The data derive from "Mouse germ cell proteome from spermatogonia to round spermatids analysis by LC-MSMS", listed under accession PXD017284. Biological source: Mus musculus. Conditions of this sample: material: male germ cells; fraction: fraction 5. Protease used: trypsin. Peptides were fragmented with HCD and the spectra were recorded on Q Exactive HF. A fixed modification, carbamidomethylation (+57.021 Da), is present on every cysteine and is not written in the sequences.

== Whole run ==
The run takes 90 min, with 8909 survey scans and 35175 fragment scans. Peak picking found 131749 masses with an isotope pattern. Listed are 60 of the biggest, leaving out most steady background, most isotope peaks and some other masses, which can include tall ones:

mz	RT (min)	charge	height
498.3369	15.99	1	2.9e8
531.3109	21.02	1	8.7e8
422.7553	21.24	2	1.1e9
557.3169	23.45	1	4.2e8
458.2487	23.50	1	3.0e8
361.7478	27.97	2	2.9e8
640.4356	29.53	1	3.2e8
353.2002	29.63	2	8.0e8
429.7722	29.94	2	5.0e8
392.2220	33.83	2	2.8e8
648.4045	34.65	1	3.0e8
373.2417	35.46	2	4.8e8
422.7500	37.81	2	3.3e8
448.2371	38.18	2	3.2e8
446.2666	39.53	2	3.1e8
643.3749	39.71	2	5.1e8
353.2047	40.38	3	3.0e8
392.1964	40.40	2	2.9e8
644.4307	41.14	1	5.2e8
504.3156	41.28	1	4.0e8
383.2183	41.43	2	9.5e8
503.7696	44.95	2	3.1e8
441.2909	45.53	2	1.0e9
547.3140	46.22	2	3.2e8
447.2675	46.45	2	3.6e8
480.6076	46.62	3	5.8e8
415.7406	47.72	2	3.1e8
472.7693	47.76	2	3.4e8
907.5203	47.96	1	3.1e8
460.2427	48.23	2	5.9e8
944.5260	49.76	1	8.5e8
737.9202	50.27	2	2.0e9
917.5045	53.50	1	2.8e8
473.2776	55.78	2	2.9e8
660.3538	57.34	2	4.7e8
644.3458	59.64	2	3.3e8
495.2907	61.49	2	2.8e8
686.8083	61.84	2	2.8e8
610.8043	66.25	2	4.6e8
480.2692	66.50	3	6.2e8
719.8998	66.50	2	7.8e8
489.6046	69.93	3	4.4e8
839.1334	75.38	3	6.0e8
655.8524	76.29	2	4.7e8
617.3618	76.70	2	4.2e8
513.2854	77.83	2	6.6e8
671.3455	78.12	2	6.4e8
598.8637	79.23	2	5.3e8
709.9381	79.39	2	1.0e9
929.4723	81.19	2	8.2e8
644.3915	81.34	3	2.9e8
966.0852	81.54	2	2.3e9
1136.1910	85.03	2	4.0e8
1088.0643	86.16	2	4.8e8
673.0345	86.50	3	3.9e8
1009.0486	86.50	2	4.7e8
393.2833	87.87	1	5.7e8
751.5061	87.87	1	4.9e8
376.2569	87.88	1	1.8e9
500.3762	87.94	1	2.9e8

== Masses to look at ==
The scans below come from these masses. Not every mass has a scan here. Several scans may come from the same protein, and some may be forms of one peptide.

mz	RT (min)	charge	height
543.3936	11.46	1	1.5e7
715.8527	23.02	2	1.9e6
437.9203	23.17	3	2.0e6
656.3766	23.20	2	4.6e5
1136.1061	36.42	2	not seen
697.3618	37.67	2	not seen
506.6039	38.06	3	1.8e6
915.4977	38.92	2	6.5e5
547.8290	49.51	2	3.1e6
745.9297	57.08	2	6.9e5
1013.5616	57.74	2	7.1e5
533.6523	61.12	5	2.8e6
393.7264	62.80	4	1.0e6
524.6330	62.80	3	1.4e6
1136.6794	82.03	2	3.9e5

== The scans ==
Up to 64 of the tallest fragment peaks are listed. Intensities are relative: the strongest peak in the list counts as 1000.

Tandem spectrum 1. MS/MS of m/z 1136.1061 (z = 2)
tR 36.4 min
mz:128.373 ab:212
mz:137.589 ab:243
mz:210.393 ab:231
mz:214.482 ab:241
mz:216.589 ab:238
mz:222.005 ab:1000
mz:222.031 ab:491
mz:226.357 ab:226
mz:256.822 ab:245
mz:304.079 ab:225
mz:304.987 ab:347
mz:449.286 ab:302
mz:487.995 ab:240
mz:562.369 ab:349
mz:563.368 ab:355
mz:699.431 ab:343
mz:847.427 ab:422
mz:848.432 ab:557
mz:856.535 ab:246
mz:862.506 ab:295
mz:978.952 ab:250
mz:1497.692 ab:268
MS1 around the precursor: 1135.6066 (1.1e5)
Peak annotations: 847.427 y8, 449.286 b4, 562.369 b5 +L, 699.431 b6 +H, 563.368 b5 13C, 848.432 y8 13C
Peptide matches:
  IVVHLHPAPSNKEPGPFQSSK at M+2 (prob. 0.60)
Source protein: Vacuolar protein-sorting-associated protein 36 (Vps36, Q91XD6), if the peptide is right

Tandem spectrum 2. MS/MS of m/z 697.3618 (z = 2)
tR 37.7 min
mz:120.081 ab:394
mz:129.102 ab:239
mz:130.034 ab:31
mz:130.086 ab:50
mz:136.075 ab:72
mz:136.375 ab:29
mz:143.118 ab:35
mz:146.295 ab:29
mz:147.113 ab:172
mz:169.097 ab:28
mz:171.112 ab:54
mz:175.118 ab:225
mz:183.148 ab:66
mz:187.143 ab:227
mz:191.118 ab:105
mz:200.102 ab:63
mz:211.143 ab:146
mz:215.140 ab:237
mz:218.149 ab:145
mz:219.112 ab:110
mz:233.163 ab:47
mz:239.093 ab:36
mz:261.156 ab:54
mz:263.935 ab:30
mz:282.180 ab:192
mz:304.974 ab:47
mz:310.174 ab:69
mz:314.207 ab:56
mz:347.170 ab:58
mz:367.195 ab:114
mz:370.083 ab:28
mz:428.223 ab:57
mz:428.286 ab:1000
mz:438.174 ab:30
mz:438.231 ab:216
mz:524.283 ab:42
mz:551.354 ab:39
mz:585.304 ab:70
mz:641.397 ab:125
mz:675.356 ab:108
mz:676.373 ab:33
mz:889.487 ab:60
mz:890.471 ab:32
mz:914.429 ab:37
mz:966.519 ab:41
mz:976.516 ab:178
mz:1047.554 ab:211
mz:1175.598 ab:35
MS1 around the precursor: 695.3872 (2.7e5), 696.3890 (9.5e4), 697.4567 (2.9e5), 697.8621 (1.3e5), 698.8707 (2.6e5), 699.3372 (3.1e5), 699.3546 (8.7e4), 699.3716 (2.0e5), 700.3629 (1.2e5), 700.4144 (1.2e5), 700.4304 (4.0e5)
Peak annotations: 175.118 y1 +R, 675.356 y5, 889.487 y7 +TL, 976.516 y8 +S, 1047.554 y9 +A, 524.283 y9 2+, 219.112 b2 +FA, 347.170 b3 +Q, 191.118 a2, 120.081 imm. F, 136.075 imm. Y
Peptide matches:
  FAQASTLTYHVR (prob. 0.99)
Source protein: Myoneurin (Mynn, Q99MD8)

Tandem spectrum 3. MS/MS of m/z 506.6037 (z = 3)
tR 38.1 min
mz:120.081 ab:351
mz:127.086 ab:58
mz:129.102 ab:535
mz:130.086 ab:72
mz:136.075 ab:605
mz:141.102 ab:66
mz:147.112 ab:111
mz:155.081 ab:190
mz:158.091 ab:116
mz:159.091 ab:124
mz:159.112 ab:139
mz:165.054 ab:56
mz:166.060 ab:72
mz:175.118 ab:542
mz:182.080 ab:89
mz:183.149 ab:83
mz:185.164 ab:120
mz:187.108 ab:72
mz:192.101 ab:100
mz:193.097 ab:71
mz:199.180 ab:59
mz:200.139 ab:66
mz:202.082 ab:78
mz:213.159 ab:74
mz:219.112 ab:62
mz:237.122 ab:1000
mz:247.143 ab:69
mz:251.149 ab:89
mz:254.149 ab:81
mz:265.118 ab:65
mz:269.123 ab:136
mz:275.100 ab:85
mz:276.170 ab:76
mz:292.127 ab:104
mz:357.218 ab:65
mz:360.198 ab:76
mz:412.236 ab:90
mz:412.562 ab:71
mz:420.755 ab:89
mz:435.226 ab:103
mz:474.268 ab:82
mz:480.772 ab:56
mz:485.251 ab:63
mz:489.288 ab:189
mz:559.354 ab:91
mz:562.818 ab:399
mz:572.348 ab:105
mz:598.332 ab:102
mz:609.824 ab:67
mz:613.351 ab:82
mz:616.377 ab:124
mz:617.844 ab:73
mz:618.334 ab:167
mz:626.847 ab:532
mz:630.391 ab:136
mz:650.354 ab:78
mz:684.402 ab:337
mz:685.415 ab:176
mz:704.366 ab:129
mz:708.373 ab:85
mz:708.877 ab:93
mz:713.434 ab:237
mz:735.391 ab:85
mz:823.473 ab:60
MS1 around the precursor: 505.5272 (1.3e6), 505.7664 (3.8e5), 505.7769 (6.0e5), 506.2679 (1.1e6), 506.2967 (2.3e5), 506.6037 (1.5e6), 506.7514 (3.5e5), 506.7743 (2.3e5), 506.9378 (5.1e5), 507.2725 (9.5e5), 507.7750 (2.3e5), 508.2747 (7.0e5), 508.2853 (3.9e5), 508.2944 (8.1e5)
Peak annotations: 175.118 y1 +R, 474.268 y4 +LGE, 684.402 y6 +PL, 420.755 y7 2+ +R, 489.288 y8 2+ +H, 562.818 y9 2+ +F, 626.847 y10 2+ +Q, 708.373 y11 2+ +Y, 265.118 b2 +TY, 158.091 y1-NH3, 823.473 y7-NH3, 480.772 y8-NH3 2+, 617.844 y10-H2O 2+, 618.334 y10-NH3 2+, 237.122 a2, 292.127 int YQ, 120.081 imm. F, 136.075 imm. Y, 708.877 y11 2+ 13C
Peptide matches:
  TYQFHRPLLGER at M+1 (prob. 0.99)
Source protein: PAS domain containing repressor 1 (Pasd1, J9JI72)

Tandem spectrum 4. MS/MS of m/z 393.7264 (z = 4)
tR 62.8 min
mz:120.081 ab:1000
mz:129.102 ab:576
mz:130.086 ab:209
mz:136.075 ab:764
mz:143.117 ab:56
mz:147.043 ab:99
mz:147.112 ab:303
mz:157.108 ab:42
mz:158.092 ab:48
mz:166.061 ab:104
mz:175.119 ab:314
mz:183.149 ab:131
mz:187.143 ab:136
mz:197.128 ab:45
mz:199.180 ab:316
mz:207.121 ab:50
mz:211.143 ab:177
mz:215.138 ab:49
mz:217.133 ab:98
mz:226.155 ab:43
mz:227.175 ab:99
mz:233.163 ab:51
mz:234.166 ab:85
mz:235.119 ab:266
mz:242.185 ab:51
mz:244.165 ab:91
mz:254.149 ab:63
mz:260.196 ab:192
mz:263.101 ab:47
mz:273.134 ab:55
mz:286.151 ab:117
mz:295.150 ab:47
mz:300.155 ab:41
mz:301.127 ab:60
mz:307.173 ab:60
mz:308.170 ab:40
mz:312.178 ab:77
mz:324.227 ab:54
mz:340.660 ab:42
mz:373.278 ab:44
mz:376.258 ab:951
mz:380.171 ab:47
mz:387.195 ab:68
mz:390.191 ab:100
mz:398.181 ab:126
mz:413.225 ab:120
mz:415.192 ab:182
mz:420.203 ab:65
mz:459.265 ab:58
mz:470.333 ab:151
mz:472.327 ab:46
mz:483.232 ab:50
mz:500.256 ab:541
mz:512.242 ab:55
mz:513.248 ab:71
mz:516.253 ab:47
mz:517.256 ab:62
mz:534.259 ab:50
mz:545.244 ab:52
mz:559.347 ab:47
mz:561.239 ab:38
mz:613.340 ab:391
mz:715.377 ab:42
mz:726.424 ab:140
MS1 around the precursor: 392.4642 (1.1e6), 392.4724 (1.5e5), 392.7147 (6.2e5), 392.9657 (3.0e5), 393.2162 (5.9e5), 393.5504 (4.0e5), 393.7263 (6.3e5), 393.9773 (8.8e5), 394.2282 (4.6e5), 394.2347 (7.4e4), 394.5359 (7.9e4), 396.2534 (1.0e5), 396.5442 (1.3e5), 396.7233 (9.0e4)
Peak annotations: 175.119 y1 +R, 312.178 y2 +H, 413.225 y3 +T, 500.256 y4 +S, 613.340 y5 +L, 307.173 y5 2+, 726.424 y6 +L, 242.185 b2 +IK, 157.108 y1-H2O, 158.092 y1-NH3, 295.150 y2-NH3, 483.232 y4-NH3, 715.377 b7-H2O, 120.081 imm. F
Peptide matches:
  IKFDAGTLLLSTHR (prob. 0.99)
Source protein: Vacuolar protein-sorting-associated protein 36 (Vps36, Q91XD6)

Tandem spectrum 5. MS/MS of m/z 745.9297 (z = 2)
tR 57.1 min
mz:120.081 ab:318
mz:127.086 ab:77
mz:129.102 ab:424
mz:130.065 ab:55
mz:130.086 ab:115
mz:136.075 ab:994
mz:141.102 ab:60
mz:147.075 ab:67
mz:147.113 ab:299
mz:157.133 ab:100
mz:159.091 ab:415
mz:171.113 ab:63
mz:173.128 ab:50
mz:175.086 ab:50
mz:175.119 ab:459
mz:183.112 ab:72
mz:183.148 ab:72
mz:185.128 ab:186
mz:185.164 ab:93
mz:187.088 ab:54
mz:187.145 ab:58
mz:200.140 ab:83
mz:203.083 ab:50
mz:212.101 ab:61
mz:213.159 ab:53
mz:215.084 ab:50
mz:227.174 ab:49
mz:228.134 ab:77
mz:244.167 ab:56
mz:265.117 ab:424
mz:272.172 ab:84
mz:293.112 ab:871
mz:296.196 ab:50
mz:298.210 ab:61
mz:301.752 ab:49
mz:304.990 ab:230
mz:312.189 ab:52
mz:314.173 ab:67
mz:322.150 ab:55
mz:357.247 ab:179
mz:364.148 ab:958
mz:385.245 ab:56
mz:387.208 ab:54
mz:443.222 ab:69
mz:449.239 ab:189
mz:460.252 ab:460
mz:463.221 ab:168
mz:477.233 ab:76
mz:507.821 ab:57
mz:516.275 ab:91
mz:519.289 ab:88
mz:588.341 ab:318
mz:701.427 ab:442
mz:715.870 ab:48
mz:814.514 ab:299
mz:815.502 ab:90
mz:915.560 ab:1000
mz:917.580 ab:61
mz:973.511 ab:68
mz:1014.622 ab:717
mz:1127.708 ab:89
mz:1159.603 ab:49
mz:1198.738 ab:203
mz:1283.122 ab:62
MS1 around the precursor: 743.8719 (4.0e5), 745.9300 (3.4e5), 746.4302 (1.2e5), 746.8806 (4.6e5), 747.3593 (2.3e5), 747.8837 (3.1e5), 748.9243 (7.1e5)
Peak annotations: 175.119 y1 +R, 460.252 y4 +PST, 588.341 y5 +K, 701.427 y6 +L, 814.514 y7 +I, 915.560 y8 +T, 1014.622 y9 +V, 507.821 y9 2+, 1127.708 y10 +I, 1198.738 y11 +A, 293.112 b2 +YE, 364.148 b3 +A, 477.233 b4 +I, 443.222 y4-NH3, 265.117 a2, 449.239 a4, 157.133 int AI-CO, 185.128 int AI, 185.164 int IV-CO, 213.159 int IV, 227.174 int IL, 314.173 int EAI, 385.245 int AIVT, 136.075 imm. Y
Peptide matches:
  YEAIVTILKPSTR (prob. 0.99)
Source protein: tRNA (adenine(58)-N(1))-methyltransferase non-catalytic subunit TRM6 (Trmt6, Q8CE96)

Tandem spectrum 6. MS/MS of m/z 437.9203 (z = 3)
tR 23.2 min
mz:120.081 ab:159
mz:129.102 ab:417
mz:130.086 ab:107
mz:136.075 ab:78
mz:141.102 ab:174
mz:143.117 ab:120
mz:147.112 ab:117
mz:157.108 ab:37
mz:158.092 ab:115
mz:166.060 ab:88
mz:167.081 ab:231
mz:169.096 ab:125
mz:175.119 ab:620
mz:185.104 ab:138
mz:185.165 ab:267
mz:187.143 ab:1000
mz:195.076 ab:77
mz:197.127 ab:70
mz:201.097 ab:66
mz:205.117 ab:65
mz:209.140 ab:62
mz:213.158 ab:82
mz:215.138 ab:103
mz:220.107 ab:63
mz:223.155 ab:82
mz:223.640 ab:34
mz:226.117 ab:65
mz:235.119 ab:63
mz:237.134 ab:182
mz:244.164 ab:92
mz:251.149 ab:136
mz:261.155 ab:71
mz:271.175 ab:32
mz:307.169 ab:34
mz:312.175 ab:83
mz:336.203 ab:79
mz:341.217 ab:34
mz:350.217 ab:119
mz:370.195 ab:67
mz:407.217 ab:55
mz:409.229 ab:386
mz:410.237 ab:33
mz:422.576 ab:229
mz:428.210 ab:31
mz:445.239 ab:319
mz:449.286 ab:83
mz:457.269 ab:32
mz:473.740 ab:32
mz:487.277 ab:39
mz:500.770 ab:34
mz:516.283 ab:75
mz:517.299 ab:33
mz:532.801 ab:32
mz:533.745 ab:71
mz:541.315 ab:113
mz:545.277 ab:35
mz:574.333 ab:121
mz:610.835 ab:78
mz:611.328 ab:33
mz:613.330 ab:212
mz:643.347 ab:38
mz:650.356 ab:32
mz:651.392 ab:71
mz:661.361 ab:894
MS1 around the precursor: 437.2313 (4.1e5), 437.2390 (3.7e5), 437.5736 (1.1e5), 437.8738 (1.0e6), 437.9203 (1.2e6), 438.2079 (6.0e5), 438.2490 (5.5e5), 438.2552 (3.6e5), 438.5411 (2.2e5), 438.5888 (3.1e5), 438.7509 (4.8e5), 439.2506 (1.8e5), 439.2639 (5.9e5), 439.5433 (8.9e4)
Peak annotations: 147.112 y1 +K, 261.155 y2 +N, 445.239 y4 +PS, 613.330 y6 +PA, 307.169 y6 2+, 500.770 y9 2+ +HLH, 213.158 b2 +IV, 449.286 b4 +VH, 350.217 b6 2+ +LH, 129.102 y1-H2O, 130.086 y1-NH3, 428.210 y4-NH3, 517.299 b10-H2O 2+, 185.165 a2, 336.203 int VVH, 487.277 int VHLH
Peptide matches:
  IVVHLHPAPSNK (prob. 0.99)
Source protein: Vacuolar protein-sorting-associated protein 36 (Vps36, Q91XD6)

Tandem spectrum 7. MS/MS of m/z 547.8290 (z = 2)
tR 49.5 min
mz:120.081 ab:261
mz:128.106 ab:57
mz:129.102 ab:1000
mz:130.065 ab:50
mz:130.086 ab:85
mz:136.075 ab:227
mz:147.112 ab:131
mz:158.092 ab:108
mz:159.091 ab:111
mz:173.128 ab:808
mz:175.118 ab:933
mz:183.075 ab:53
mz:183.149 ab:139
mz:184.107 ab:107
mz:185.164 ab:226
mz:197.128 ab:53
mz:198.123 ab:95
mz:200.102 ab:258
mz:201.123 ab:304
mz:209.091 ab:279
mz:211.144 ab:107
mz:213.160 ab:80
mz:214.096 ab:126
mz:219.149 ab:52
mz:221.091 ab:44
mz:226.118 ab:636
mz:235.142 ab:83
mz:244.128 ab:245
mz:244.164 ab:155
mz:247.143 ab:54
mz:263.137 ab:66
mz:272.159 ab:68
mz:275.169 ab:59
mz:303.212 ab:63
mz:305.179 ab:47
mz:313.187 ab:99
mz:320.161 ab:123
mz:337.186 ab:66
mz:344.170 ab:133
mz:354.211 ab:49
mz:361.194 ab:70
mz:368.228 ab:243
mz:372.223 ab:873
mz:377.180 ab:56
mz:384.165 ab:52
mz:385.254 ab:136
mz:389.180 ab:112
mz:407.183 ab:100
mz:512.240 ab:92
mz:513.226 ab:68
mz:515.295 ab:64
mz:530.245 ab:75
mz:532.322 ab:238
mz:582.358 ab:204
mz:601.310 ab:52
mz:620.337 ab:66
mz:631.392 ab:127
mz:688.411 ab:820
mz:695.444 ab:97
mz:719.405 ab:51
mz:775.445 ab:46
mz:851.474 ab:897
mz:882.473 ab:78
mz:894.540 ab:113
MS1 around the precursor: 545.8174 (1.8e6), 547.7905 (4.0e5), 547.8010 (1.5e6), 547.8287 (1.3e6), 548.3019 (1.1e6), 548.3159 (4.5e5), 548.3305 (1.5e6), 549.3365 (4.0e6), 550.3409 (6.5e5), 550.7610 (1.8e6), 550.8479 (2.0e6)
Peak annotations: 147.112 y1 +K, 275.169 y2 +Q, 372.223 y3 +P, 582.358 y5 +PI, 695.444 y6 +L, 894.540 y8 +AQ, 201.123 b2 +SI, 272.159 b3 +A, 129.102 y1-H2O, 130.086 y1-NH3, 354.211 y3-H2O, 173.128 a2, 244.164 a3, 313.187 int IAQ
Peptide matches:
  SIAQLPIPQK (prob. 0.99)
Source protein: Protein NPAT (Npat, Q8BMA5)

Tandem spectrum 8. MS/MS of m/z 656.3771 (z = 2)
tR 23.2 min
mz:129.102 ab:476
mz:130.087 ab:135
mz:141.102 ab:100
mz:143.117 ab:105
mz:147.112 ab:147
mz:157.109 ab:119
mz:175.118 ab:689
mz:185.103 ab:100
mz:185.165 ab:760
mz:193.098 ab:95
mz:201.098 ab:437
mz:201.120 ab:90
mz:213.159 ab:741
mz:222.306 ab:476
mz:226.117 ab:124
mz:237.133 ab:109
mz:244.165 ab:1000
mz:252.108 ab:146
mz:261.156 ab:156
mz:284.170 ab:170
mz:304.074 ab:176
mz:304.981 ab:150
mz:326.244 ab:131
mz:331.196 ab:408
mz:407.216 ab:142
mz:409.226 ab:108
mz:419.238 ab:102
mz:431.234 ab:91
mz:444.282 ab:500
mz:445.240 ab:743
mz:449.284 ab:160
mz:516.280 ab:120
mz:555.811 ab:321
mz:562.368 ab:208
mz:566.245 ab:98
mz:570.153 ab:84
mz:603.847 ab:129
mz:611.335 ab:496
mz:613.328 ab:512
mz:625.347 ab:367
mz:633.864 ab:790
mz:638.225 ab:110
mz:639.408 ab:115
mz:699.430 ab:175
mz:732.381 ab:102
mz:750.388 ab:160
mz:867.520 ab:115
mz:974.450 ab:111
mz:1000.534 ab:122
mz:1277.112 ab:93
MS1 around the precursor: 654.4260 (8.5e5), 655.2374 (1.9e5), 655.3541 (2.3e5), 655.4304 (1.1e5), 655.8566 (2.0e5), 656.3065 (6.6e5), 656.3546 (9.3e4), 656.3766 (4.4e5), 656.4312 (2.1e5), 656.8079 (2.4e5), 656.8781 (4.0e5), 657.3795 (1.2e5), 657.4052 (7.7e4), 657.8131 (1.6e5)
The same neutral mass as scan 6, at another charge and at about the same time. Shared peaks include that scan's b2, b4, y1, y2, y4 and y6.
Peak annotations: 147.112 y1 +K, 261.156 y2 +N, 445.240 y4 +PS, 516.280 y5 +A, 613.328 y6 +P, 750.388 y7 +H, 1000.534 y9 +HL, 213.159 b2 +IV, 449.284 b4 +VH, 562.368 b5 +L, 699.430 b6 +H, 867.520 b8 +PA, 129.102 y1-H2O, 130.087 y1-NH3, 732.381 y7-H2O, 185.165 a2, 419.238 int LHPA
Peptide matches:
  IVVHLHPAPSNK (prob. 0.99)
Source protein: Vacuolar protein-sorting-associated protein 36 (Vps36, Q91XD6)

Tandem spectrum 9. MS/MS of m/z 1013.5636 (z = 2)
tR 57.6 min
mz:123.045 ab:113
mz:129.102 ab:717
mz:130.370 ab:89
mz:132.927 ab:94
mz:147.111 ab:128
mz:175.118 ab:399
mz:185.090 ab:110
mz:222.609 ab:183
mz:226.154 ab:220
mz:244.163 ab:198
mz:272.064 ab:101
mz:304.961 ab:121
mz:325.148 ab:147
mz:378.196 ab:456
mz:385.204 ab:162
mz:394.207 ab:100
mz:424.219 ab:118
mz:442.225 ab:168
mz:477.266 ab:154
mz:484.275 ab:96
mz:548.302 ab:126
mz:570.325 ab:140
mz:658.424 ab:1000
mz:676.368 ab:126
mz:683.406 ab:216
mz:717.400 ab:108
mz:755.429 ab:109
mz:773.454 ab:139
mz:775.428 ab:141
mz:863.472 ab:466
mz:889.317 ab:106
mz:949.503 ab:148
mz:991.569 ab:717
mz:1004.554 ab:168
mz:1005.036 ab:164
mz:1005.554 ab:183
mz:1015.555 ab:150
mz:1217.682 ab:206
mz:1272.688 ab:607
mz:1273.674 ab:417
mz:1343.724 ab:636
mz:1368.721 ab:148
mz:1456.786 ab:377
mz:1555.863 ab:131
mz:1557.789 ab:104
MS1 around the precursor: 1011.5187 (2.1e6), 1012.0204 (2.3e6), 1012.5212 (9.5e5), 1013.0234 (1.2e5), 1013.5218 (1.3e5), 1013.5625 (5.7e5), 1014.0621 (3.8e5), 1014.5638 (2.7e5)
Peak annotations: 175.118 y1 +R, 658.424 y6, 773.454 y7 +N(deam), 1015.555 y9 +NQ, 1272.688 y12 +GSI, 1343.724 y13 +A, 1456.786 y14 +I, 1555.863 y15 +V, 949.503 y19 2+, 226.154 b2 +KP, 570.325 b6, 683.406 b7 +I, 1368.721 b14, 755.429 y7-H2O, 863.472 y17-H2O 2+, 1004.554 precursor-H2O 2+, 1005.036 precursor-NH3 2+, 442.225 int PGSTV
Peptide matches:
  KPGSTVIAGSINQN(deam)GSLLIR (prob. 0.99)
Source protein: Copper-transporting ATPase 1 (Atp7a, Q64430)

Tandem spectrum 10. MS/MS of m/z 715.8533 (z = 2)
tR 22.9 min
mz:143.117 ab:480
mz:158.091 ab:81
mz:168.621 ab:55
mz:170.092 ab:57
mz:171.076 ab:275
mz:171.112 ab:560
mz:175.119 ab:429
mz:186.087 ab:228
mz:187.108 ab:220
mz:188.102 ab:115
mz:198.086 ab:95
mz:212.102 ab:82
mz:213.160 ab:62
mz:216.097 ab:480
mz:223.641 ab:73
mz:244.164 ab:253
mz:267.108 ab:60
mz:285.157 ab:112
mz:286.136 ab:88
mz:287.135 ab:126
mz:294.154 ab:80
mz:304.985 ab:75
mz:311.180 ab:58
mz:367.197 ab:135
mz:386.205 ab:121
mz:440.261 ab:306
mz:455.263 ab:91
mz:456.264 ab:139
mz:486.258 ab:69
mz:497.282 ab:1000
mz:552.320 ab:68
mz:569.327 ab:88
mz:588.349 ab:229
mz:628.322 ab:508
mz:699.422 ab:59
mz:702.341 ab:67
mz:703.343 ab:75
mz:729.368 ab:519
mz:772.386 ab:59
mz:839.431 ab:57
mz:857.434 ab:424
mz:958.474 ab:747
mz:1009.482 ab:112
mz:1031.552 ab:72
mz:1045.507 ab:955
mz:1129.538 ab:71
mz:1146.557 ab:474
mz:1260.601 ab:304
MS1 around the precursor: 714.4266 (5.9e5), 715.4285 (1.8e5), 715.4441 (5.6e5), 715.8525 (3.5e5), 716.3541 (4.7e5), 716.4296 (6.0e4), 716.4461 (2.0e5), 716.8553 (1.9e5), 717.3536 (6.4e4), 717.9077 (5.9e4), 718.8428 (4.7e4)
Peak annotations: 187.108 y2 +PA, 440.261 y4 +PR, 497.282 y5 +G, 628.322 y6 +M, 729.368 y7 +T, 857.434 y8 +Q, 958.474 y9 +T, 1045.507 y10 +S, 1146.557 y11 +T, 1260.601 y12 +N, 171.112 b2 +VA, 285.157 b3 +N, 386.205 b4 +T, 702.341 b7 +STQ, 1129.538 y11-NH3, 143.117 a2, 158.091 int AN-CO, 186.087 int AN, 188.102 int NT-CO, 198.086 int NT-H2O, 216.097 int NT, 287.135 int ANT, 311.180 int GPR
Peptide matches:
  VANTSTQTMGPRPA (prob. 0.99)
Source protein: Polyadenylate-binding protein 1 (Pabpc1, P29341)

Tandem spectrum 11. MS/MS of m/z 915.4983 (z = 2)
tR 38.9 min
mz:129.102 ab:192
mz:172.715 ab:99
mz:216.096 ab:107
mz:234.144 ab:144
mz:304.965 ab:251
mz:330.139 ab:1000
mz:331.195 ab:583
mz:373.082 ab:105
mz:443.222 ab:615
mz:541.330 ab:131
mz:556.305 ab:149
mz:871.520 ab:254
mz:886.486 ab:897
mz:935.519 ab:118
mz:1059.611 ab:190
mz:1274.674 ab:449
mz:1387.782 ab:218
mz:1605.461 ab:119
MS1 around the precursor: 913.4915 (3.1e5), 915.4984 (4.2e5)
Peak annotations: 234.144 y2 +SK, 331.195 y3 +P, 871.520 y8, 1059.611 y10 +ST, 1274.674 y12 +SQ, 1387.782 y13 +L, 330.139 b3 +NSQ, 443.222 b4 +L, 556.305 b5 +L, 129.102 y1-H2O, 216.096 int SQ, 541.330 int PLTTK
Peptide matches:
  NSQLLSQSTPLTTKPSK (prob. 0.90)
Source protein: Protein NPAT (Npat, Q8BMA5)

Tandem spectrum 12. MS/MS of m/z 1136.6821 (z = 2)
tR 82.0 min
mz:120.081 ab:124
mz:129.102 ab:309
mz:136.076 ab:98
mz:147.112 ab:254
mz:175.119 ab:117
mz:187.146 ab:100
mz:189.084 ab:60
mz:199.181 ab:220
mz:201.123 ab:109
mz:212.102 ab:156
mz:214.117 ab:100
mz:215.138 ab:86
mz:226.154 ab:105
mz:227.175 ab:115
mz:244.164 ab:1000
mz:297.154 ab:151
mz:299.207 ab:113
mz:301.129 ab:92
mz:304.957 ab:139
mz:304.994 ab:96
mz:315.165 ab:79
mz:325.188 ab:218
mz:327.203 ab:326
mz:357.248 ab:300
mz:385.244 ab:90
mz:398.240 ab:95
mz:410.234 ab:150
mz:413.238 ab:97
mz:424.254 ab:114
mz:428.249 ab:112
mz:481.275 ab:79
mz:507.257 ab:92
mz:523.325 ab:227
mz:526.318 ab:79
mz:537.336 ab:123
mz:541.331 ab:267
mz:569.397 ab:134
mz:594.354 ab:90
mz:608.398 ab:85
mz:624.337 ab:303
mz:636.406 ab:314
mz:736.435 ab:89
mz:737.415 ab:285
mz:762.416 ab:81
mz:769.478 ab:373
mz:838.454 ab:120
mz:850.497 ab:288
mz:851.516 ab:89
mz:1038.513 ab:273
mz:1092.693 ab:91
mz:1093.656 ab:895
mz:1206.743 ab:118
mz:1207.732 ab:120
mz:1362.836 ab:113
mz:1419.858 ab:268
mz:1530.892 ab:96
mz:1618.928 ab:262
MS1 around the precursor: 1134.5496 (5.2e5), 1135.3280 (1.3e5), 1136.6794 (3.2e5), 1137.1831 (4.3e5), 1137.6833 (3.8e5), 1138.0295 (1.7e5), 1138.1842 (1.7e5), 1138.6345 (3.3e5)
Peak annotations: 147.112 y1 +K, 244.164 y2 +P, 357.248 y3 +L, 569.397 y5 +VL, 1093.656 y10, 1206.743 y11 +L, 1362.836 y13 +GV, 1419.858 y14 +G, 1618.928 y16 +AQ, 227.175 b2 +LL, 541.331 b6, 129.102 y1-H2O, 226.154 y2-H2O, 1530.892 y15-NH3, 523.325 b6-H2O, 636.406 b7-H2O, 199.181 a2, 201.123 int VT, 214.117 int GGV, 215.138 int TI, 315.165 int GGVT, 327.203 int LGGV, 385.244 int VTIA, 624.337 int PN(deam)IQAV
Peptide matches:
  LLGGVTIAQGGVLPN(deam)IQAVLLPK (prob. 0.50)
  LLGGVTIAQGGVLPNIQ(deam)AVLLPK (prob. 0.45)
Source protein: Histone H2AX (H2ax, P27661) (or a close relative)

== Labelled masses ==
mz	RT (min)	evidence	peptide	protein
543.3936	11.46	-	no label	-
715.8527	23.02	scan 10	VANTSTQTMGPRPA	Pabpc1
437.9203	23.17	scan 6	IVVHLHPAPSNK	Vps36
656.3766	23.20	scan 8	IVVHLHPAPSNK	Vps36
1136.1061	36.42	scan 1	IVVHLHPAPSNKEPGPFQSSK at M+2 (uncertain)	Vps36, if the peptide is right
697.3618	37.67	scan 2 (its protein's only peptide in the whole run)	FAQASTLTYHVR	Mynn (rests on one peptide)
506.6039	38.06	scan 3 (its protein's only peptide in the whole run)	TYQFHRPLLGER at M+1	Pasd1 (rests on one peptide)
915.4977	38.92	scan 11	NSQLLSQSTPLTTKPSK	Npat
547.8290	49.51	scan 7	SIAQLPIPQK	Npat
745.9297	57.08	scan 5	YEAIVTILKPSTR	Trmt6
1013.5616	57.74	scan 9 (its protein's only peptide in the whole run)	KPGSTVIAGSINQN(deam)GSLLIR	Atp7a (rests on one peptide)
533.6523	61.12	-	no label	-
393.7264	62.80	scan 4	IKFDAGTLLLSTHR	Vps36
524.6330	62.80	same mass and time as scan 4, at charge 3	IKFDAGTLLLSTHR	Vps36
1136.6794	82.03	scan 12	LLGGVTIAQGGVLPN(deam)IQAVLLPK (site uncertain)	H2ax (or a close relative)

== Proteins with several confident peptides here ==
- Scans 4, 6 and 8: 2 peptides of Vacuolar protein-sorting-associated protein 36 (Vps36, Q91XD6). These scans cover residues 33-46 and 82-93 of its 386 residues. Scan 1 may belong here too.
- Scans 7 and 11: 2 peptides of Protein NPAT (Npat, Q8BMA5). These scans cover residues 529-545 and 975-984 of its 1420 residues.